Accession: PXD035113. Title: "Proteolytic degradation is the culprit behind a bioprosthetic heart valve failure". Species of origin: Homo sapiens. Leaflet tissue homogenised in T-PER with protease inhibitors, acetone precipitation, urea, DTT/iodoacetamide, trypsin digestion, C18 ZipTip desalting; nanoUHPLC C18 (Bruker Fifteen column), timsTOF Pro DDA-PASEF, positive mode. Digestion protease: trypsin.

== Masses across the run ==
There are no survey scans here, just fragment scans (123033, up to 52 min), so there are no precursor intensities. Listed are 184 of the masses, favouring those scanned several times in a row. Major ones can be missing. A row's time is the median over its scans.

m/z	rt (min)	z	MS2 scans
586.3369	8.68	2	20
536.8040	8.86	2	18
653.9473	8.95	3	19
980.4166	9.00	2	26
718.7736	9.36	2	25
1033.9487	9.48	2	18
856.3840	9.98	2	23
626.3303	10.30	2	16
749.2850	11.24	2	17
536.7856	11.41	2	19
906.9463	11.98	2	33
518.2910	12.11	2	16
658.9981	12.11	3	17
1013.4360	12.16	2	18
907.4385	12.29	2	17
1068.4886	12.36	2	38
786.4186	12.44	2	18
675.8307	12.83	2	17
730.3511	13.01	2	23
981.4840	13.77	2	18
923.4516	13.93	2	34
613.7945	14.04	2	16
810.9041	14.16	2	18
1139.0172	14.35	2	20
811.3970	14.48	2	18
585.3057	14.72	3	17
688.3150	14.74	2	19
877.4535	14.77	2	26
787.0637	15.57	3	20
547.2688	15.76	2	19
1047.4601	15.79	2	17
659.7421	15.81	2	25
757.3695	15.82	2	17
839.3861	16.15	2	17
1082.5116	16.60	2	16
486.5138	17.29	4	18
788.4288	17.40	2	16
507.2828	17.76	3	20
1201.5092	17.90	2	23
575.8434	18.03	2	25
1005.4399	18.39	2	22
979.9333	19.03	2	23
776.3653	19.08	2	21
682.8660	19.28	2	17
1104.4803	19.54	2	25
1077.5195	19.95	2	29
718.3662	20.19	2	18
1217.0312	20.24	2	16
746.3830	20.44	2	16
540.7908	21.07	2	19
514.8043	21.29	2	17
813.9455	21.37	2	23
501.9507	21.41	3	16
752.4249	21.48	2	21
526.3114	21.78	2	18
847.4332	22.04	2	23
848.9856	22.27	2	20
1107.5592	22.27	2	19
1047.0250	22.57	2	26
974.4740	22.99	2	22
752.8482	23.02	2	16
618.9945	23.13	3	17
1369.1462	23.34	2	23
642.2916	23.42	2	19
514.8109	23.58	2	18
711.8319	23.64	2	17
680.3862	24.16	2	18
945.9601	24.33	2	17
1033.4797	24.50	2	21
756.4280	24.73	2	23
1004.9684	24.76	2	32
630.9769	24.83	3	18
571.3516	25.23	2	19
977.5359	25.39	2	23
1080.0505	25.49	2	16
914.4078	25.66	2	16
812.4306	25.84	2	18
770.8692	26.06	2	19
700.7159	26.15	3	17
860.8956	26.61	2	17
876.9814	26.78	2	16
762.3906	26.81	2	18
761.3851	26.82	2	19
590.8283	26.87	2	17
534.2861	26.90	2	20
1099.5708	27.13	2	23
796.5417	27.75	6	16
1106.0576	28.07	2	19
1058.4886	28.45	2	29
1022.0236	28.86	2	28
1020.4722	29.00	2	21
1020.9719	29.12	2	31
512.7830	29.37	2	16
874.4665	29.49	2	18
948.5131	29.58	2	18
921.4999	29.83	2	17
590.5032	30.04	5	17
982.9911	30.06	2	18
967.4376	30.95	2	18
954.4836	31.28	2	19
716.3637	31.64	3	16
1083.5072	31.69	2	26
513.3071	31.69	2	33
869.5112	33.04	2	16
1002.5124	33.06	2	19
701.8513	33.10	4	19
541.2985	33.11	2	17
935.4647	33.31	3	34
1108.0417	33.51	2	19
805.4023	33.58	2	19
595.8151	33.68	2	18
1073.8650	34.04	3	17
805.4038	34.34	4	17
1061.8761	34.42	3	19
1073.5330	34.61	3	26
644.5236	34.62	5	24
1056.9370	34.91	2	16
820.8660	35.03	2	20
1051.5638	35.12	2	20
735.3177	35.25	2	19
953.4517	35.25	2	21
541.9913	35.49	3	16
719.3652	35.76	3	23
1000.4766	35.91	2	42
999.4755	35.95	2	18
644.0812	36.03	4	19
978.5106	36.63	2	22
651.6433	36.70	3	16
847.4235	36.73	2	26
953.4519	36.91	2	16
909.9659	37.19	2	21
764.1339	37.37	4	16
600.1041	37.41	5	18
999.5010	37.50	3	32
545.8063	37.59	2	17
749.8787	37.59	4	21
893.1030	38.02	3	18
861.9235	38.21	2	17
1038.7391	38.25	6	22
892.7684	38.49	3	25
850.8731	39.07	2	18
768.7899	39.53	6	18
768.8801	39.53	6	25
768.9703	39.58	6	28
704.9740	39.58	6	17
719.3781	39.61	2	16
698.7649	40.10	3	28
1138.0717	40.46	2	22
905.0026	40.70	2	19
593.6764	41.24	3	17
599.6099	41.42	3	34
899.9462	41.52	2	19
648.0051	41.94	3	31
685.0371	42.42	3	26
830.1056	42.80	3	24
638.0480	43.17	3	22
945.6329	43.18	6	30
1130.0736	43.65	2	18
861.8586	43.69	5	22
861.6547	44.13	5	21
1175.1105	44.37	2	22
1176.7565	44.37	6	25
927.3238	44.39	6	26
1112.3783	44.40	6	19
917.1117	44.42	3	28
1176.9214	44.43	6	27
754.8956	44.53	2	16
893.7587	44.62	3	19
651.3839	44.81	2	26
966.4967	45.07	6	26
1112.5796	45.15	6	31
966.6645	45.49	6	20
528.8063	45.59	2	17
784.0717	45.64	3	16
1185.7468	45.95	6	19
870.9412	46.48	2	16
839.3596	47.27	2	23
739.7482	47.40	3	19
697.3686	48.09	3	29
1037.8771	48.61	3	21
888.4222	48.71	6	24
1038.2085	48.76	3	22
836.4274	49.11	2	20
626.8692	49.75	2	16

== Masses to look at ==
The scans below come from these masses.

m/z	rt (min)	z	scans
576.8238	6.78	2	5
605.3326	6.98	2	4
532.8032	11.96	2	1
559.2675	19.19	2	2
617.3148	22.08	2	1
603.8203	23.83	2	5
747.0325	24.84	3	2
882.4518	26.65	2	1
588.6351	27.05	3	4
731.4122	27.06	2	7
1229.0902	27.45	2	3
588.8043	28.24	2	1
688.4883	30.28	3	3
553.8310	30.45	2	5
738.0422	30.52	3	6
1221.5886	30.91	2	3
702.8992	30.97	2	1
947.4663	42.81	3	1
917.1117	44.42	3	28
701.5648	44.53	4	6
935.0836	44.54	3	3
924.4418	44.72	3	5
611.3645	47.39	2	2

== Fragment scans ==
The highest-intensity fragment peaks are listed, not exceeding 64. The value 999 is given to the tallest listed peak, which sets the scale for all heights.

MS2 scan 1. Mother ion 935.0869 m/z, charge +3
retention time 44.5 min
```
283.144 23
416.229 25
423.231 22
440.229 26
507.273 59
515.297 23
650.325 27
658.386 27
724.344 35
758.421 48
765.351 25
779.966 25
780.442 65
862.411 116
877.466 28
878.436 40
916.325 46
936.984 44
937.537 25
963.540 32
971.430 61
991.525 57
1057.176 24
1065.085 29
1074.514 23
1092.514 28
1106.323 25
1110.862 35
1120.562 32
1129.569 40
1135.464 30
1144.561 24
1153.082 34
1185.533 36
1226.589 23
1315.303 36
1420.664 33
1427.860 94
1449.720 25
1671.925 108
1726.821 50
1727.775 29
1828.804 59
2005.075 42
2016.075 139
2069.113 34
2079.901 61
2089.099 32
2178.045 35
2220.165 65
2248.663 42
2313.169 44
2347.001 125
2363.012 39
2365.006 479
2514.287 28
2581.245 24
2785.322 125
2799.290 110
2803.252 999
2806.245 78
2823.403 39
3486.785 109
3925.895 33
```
Sequence: YFKPGMPFDLM[+15.9949]VFVTNPDGSPAYR and a calcium ion in place of two protons (+37.947 Da), position not fixed by the fragments (long shot)
Labelled peaks: a2 283.144, y6 650.325, b6 724.344, y7 765.351, y8 862.411, b16++ 971.430, y18 2079.901, y21-H2O 2347.001, y21 2365.006, precursor 2803.252

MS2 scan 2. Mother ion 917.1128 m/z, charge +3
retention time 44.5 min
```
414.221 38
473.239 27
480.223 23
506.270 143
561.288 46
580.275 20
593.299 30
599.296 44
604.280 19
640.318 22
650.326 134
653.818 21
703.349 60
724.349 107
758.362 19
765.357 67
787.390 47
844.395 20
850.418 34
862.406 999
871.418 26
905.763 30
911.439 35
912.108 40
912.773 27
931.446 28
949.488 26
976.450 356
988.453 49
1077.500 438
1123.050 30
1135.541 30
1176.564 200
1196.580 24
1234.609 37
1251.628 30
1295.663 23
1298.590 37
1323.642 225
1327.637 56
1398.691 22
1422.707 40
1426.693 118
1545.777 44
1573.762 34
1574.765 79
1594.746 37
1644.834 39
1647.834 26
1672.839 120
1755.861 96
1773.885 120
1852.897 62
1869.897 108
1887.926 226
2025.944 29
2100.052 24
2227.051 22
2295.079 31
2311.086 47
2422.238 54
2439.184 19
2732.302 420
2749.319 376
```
Sequence: YFKPGMPFDLMVFVTNPDGSPAYR (near certain)
Labelled peaks: int KPGM 414.221, int PFDL 473.239, y9-NH3++ 480.223, y4 506.270, y11-NH3++ 580.275, b5 593.299, int PFDLM 604.280, y6 650.326, y12-NH3++ 653.818, y13-NH3++ 703.349, b6 724.349, y7 765.357, b13++ 787.390, y8-H2O 844.395, y8 862.406, precursor-NH3+++ 911.439, y9 976.450, y10 1077.500, y11 1176.564, b10 1196.580, y12 1323.642, b11 1327.637, a12 1398.691, y13 1422.707, b12 1426.693, b13 1573.762, a14 1644.834, b14 1672.839, b15-H2O 1755.861, b15 1773.885, b16-H2O 1869.897, b16 1887.926, y18 2025.944, b20-NH3 2227.051, y21 2311.086, y22 2439.184, precursor 2749.319

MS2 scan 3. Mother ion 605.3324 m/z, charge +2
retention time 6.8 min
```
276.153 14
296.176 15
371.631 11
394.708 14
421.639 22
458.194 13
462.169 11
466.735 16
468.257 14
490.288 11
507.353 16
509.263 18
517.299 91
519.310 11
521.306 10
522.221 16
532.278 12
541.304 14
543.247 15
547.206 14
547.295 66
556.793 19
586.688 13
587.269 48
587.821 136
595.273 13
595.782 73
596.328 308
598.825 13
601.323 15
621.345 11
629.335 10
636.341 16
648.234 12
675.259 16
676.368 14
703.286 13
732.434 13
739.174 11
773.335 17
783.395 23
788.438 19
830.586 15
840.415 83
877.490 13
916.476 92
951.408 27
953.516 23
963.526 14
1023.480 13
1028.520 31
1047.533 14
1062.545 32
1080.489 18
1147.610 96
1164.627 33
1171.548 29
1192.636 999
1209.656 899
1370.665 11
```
Sequence: QKLH[+57.0215]ELQEK (long shot)
Labelled peaks: y2 276.153, y7-H2O++ 468.257, y4 517.299, b8++ 532.278, y8++ 541.304, b4-NH3 547.295, precursor-H2O++ 596.328, b6-H2O 788.438, y6 840.415, y7 953.516, precursor 1209.656

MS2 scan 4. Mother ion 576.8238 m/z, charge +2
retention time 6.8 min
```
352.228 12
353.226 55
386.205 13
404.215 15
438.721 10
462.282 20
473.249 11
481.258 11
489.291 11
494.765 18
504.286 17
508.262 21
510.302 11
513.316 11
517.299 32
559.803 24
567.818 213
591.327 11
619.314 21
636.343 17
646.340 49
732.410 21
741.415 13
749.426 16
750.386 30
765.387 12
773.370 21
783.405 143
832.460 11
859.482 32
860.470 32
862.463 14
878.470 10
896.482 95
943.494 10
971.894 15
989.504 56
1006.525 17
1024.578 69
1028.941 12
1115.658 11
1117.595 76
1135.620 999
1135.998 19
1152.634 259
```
Sequence: QKLHELQEK (near certain)
Labelled peaks: b3-H2O 352.228, y3-H2O 386.205, y3 404.215, b4-H2O 489.291, b8-H2O++ 494.765, y8-NH3++ 504.286, y4 517.299, precursor-H2O++ 567.818, b5-NH3 619.314, b5 636.343, y5 646.340, b6-NH3 732.410, b6 749.426, y6-H2O 765.387, y6 783.405, b7-H2O 859.482, b7-NH3 860.470, y7-H2O 878.470, y7 896.482, b8-NH3 989.504, b8 1006.525, y8 1024.578, precursor 1152.634

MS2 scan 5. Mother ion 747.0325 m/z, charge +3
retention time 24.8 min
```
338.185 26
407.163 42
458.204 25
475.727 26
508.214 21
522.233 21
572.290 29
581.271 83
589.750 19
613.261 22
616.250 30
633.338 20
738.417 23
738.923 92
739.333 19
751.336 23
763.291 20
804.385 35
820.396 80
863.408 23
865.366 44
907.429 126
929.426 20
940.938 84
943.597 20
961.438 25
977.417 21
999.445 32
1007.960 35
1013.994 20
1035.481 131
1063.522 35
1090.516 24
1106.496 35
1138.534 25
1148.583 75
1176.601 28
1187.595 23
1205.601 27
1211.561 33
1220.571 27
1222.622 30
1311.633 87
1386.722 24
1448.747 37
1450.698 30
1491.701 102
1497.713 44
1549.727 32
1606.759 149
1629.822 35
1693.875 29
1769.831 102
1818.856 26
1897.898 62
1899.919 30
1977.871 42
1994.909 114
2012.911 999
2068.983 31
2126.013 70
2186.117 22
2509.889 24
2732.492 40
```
Sequence: LIDQYGTHYLQSGS[-18.0106]LGGEYR (likely); or LIDQYGTHYLQS[-18.0106]GSLGGEYR (long shot)
Labelled peaks for the leading candidate: y2 338.185, y5 581.271, y8 820.396, y9 907.429, y17-NH3++ 940.938, y10 1035.481, y11 1148.583, b10-NH3 1187.595, y12 1311.633, y14 1549.727, y15 1606.759, y16 1769.831, y17 1897.898, y18-H2O 1994.909, y18 2012.911, y19 2126.013

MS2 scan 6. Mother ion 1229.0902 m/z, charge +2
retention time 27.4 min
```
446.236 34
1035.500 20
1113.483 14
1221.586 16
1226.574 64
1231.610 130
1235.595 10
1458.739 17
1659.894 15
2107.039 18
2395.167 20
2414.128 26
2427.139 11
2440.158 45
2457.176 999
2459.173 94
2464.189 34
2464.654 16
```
Sequence: FSDASYQSINIPVTQNM[+15.9949]VPSSR (toss-up)
Labelled peaks: y4 446.236, y9 1035.500, b10 1113.483, b11 1226.574, y11 1231.610, y13 1458.739, precursor 2457.176

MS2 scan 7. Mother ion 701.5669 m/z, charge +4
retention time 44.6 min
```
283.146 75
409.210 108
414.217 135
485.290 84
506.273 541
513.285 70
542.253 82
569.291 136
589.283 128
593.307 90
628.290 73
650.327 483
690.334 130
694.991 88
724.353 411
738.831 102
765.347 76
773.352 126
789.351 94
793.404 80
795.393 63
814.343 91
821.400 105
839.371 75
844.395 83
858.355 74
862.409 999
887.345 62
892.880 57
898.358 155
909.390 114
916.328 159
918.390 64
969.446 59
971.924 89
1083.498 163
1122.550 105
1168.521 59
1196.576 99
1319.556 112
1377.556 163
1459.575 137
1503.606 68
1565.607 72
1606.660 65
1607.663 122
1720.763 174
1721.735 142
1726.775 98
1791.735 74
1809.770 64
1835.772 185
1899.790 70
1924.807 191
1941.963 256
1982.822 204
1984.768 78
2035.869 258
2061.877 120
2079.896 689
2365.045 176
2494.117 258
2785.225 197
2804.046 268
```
Sequence: none found

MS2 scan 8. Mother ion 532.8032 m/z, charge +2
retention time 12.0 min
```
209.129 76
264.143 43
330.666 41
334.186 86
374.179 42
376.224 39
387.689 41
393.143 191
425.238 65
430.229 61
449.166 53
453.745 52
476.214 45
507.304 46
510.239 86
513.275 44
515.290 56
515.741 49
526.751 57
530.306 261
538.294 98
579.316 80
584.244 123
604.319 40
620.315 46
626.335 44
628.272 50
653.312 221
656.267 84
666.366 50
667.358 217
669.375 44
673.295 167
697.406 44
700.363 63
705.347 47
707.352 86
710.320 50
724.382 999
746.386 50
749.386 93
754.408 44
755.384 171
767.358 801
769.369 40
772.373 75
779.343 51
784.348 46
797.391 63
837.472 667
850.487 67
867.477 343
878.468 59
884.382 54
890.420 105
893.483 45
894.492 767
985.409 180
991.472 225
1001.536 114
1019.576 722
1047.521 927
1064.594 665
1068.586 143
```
Sequence: unknown

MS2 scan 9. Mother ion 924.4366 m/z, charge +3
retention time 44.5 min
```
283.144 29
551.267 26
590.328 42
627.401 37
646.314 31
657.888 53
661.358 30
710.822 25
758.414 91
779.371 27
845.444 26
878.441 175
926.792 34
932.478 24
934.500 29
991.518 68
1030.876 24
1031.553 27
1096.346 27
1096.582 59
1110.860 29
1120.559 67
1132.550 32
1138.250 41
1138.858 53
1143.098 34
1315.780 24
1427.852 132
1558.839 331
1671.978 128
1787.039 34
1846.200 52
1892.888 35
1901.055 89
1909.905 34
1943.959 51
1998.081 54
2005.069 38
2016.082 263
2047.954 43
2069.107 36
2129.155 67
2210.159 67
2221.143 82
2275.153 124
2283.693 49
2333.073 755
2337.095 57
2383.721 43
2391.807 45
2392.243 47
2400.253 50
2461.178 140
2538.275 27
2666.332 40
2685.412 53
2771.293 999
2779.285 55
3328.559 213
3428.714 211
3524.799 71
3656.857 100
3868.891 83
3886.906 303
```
Sequence: unassigned

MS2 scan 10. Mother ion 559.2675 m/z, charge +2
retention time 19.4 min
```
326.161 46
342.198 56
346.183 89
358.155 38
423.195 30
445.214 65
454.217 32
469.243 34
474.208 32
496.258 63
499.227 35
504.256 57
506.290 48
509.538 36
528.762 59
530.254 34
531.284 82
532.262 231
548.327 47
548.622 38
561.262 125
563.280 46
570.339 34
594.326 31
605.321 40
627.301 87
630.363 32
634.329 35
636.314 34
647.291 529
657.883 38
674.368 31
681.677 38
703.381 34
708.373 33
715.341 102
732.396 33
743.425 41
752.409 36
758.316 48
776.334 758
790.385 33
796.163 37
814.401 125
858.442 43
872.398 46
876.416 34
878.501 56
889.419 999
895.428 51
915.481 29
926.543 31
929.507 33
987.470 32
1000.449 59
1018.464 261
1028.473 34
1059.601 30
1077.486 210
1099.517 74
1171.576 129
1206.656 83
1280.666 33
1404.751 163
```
Sequence: VELEDWNGR (near certain)
Labelled peaks: b3 342.198, y3 346.183, y7++ 445.214, y4 532.262, y5 647.291, y6-H2O 758.316, y6 776.334, y7-NH3 872.398, y7 889.419, y8-H2O 1000.449, y8 1018.464

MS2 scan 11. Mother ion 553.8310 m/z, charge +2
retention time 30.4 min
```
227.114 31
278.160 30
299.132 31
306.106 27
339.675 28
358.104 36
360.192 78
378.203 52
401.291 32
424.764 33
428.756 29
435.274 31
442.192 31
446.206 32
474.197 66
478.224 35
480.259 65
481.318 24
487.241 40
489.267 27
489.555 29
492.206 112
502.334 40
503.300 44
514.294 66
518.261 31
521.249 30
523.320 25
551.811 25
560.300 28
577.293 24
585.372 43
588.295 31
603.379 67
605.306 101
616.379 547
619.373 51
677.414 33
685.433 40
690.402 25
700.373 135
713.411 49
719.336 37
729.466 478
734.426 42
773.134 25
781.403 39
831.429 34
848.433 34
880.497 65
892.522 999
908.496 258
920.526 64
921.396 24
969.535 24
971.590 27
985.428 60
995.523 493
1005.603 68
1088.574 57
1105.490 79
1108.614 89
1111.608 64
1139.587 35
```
Sequence: TIYLNTLLR (near certain)
Labelled peaks: b3-H2O 360.192, b3 378.203, y3 401.291, y4 502.334, y8++ 503.300, b5-NH3 588.295, y5 616.379, y6 729.466, y7 892.522, y8 1005.603

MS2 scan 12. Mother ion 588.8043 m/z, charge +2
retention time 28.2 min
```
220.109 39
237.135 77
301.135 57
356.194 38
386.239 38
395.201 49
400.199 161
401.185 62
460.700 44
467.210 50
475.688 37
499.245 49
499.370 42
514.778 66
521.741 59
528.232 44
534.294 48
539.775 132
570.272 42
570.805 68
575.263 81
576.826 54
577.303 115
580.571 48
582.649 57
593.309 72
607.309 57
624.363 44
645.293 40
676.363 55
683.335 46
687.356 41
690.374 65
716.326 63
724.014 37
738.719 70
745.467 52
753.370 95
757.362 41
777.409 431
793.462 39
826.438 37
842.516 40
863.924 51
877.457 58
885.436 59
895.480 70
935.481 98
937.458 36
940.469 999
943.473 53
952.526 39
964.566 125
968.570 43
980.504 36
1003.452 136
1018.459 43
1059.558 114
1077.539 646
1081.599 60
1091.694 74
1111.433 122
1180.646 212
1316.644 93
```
Sequence: VHYTVCIWR (near certain)
Labelled peaks: b2 237.135, b3 400.199, y5 676.363, y6 777.409, y7 940.469, y8 1077.539

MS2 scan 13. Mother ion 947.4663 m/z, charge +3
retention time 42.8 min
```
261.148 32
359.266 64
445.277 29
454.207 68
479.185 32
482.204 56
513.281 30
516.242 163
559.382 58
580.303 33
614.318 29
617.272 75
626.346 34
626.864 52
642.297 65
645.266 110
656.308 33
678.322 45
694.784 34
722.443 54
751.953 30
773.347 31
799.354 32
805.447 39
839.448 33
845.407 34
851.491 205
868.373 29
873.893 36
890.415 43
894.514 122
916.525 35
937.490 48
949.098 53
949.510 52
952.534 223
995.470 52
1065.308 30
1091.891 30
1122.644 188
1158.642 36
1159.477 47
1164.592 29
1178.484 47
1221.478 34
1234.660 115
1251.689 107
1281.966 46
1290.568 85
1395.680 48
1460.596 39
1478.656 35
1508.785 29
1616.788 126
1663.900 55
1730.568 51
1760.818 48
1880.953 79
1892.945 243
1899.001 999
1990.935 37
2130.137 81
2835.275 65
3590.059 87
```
Sequence: YGGGFYSTQDTIN[+0.9840]AIEGLTEYSLLVK (very likely)
Labelled peaks: y3 359.266, a5 454.207, b5 482.204, y5 559.382, a6 617.272, y11++ 626.346, b6 645.266, y6 722.443, y7 851.491, y8 952.534, y10 1122.644, b11-H2O 1159.477, y11-NH3 1234.660, y11 1251.689, b12 1290.568, y15 1663.900

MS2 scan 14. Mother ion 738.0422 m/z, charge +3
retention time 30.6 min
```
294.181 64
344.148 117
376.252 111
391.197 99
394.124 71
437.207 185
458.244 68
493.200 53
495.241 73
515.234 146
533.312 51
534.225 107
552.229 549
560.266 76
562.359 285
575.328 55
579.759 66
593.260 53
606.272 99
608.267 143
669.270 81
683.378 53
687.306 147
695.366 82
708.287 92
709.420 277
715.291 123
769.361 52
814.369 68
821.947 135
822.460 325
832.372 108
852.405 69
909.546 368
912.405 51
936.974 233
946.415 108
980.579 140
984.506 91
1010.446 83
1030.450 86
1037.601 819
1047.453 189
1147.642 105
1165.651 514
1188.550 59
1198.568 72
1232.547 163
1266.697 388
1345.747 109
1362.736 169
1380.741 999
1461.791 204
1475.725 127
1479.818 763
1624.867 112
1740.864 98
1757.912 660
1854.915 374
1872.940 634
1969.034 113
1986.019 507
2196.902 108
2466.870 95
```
Sequence: EPLDDYVNTQGASLFSVTKK (near certain)
Labelled peaks: int LDD 344.148, y3 376.252, int DDY 394.124, b4-H2O 437.207, b5-H2O 552.229, y5 562.359, y6 709.420, b6-H2O 715.291, b7-H2O 814.369, y15++ 821.947, b7 832.372, y8 909.546, y17++ 936.974, b8 946.415, y9 980.579, y18-H2O++ 984.506, b9-NH3 1030.450, y10 1037.601, b9 1047.453, y11-H2O 1147.642, y11 1165.651, b11 1232.547, y12 1266.697, y13-H2O 1362.736, y13 1380.741, y14-H2O 1461.791, y14 1479.818, y15-H2O 1624.867, y16-NH3 1740.864, y16 1757.912, y17-H2O 1854.915, y17 1872.940, y18 1986.019

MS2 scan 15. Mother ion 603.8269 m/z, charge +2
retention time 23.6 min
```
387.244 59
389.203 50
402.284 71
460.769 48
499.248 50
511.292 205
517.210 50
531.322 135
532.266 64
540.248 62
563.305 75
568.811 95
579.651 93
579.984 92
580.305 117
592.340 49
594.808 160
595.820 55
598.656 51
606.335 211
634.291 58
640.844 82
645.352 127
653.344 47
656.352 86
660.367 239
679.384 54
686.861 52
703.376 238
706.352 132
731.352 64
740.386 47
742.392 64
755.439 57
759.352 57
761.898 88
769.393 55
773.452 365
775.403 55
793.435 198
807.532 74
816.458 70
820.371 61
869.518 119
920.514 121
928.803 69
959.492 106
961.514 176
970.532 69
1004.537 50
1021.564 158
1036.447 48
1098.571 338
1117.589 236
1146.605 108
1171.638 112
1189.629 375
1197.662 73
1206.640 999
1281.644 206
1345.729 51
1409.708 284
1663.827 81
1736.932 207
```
Sequence: ANTFLEEVRK (near certain)
Labelled peaks: y3 402.284, y7++ 460.769, y8++ 511.292, y4 531.322, y5 660.367, y6-H2O 755.439, y6 773.452, y7 920.514, y8-NH3 1004.537, y8 1021.564, y9-H2O 1117.589, precursor 1206.640

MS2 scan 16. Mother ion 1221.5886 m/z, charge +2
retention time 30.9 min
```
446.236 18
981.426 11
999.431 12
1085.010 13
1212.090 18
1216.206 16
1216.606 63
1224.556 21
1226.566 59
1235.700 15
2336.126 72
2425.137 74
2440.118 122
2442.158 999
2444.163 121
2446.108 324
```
Sequence: FSDASYQSINIPVTQN[+0.9840]MVPSSR (toss-up); or FSDASYQSINIPVTQ[+0.9840]NMVPSSR (long shot)
Labelled peaks for the leading candidate: y4 446.236, b9-H2O 981.426, b9 999.431, y11 1216.606, b11 1226.566, precursor 2442.158

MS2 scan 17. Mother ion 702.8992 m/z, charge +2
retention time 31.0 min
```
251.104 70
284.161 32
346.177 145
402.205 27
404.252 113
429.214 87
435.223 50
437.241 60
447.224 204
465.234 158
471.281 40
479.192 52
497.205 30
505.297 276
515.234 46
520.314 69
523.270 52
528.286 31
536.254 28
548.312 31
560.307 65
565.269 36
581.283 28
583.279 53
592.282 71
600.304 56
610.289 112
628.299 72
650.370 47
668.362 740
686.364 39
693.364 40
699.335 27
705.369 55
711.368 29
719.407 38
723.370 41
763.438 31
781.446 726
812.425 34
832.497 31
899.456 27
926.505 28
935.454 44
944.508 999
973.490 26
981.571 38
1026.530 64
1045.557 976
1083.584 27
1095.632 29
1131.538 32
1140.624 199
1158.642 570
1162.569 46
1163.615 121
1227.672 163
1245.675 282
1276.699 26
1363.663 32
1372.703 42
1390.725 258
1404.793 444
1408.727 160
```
Sequence: KICLDLQAPLYK (toss-up)
Labelled peaks: y4 520.314, b10++ 548.312, y6 719.407, y7 832.497, b10 1095.632, y10 1163.615, y11 1276.699, precursor 1404.793

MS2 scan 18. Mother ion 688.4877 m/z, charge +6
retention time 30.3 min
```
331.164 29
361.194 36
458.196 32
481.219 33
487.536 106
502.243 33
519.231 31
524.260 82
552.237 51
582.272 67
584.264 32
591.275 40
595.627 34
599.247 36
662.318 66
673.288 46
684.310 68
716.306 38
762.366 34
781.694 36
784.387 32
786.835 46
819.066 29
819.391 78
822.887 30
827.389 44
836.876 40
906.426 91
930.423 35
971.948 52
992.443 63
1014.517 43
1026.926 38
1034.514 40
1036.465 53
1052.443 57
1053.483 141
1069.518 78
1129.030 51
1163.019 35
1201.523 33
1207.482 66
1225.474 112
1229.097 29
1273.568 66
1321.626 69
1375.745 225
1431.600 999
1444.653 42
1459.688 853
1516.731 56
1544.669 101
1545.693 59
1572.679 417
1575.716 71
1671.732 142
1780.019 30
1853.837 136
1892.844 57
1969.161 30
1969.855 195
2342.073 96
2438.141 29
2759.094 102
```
Sequence: unassigned

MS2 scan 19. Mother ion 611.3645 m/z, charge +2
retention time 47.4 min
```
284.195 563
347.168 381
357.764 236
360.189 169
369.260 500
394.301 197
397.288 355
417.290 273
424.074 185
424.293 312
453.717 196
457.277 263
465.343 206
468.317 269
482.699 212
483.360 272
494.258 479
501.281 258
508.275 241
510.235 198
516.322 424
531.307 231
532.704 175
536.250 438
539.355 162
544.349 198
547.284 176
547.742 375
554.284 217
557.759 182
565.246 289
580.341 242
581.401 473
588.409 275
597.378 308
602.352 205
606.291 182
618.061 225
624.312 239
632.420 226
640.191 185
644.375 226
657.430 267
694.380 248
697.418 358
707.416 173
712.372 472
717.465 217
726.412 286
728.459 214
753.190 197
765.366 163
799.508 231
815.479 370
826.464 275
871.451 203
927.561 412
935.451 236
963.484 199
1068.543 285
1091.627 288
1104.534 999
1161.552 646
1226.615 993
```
Sequence: ALVLIAFAQYL (near certain)
Labelled peaks: b3 284.195, b4 397.288, y4 494.258, b6 581.401, precursor-H2O++ 602.352, y5-NH3 624.312, y6 712.372, b7 728.459, b8 799.508, b9 927.561

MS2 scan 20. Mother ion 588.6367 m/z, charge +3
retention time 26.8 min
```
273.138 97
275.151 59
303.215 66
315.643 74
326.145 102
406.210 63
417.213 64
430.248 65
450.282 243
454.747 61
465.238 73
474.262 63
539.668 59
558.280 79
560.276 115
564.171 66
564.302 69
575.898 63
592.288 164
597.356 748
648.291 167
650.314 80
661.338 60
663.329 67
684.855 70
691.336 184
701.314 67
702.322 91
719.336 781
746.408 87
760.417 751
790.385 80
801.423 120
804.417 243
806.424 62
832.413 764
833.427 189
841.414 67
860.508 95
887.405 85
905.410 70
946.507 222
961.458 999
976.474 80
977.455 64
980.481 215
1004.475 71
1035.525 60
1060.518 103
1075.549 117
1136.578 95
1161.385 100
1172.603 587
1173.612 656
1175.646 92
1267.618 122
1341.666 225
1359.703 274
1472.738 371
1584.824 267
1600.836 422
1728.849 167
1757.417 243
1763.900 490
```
Sequence: YKNWPESVYFFKR (near certain)
Labelled peaks: y2 303.215, b3 406.210, y6++ 430.248, y3 450.282, b4 592.288, y4 597.356, y5 760.417, b7-H2O 887.405, b7 905.410, y7 946.507, b8 1004.475, y8 1075.549, y9 1172.603, y9 iso1 1173.612, y10-NH3 1341.666, y11 1472.738, y12 1600.836, precursor 1763.900

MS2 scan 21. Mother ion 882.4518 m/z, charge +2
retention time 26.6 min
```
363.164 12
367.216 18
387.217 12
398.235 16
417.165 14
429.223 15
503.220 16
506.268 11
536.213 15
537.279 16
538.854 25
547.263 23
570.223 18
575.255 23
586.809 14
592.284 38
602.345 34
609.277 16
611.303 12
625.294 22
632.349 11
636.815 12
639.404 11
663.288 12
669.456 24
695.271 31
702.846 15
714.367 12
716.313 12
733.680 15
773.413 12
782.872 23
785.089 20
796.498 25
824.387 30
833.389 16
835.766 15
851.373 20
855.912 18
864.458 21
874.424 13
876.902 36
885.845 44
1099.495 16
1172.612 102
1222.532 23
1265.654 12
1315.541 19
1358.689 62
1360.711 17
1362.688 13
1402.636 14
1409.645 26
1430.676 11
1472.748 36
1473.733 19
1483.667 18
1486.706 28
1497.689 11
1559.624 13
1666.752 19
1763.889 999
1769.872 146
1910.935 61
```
Sequence: YKNWPESVYFFKR (very likely)
Labelled peaks: y9++ 586.809, b4 592.284, y9 1172.612, y10 1358.689, precursor 1763.889

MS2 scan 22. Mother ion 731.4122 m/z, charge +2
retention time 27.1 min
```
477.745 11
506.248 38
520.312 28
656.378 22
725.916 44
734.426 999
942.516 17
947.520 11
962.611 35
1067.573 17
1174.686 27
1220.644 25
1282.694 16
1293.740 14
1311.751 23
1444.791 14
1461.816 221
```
Sequence: KIC[+57.0215]LDLQAPLYK (very likely)
Labelled peaks: y4 520.312, b8 942.516, y8 947.520, y10 1220.644, precursor 1461.816

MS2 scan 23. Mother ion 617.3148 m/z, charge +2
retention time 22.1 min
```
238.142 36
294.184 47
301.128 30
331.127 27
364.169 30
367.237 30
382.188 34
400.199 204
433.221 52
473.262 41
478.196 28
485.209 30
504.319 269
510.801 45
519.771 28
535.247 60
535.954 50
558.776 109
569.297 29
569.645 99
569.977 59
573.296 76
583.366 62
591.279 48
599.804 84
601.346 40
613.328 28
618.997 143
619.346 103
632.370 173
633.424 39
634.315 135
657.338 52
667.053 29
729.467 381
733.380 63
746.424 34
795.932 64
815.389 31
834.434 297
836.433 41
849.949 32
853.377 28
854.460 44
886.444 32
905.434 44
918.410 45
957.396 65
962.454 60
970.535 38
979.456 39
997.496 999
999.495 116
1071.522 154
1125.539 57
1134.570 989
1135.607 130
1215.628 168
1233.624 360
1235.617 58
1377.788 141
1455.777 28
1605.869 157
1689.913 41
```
Relative to scan 12, the neutral mass is about 57.02 Da heavier. Shared peaks include scan 12's b3. Shifted by that mass: that scan's y5 to 733.380, y6 to 834.434, y7 to 997.496.
Sequence: VHYTVC[+57.0215]IWR (near certain)
Labelled peaks: b3-H2O 382.188, b3 400.199, y8-H2O++ 558.776, y4 634.315, y5 733.380, y6 834.434, y7 997.496, precursor 1233.624

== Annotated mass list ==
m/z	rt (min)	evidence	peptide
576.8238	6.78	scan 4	QKLHELQEK
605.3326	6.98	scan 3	QKLH[+57.0215]ELQEK (only a guess)
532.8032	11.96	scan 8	unknown
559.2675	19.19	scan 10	VELEDWNGR
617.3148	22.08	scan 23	VHYTVC[+57.0215]IWR
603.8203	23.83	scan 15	ANTFLEEVRK
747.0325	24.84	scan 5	LIDQYGTHYLQSGS[-18.0106]LGGEYR (site uncertain)
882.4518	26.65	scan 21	YKNWPESVYFFKR
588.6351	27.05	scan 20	YKNWPESVYFFKR
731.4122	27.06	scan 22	KIC[+57.0215]LDLQAPLYK
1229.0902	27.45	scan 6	FSDASYQSINIPVTQNM[+15.9949]VPSSR (uncertain)
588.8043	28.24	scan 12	VHYTVCIWR
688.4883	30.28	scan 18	unknown
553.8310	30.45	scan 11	TIYLNTLLR
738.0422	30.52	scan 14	EPLDDYVNTQGASLFSVTKK
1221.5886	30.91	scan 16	FSDASYQSINIPVTQN[+0.9840]MVPSSR (only a guess)
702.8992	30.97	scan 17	KICLDLQAPLYK (only a guess)
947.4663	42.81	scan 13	YGGGFYSTQDTIN[+0.9840]AIEGLTEYSLLVK
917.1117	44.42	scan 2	YFKPGMPFDLMVFVTNPDGSPAYR
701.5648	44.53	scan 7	unknown
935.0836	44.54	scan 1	YFKPGMPFDLM[+15.9949]VFVTNPDGSPAYR + a calcium ion in place of two protons (+37.947 Da) (site open) (only a guess)
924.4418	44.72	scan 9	unknown
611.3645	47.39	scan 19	ALVLIAFAQYL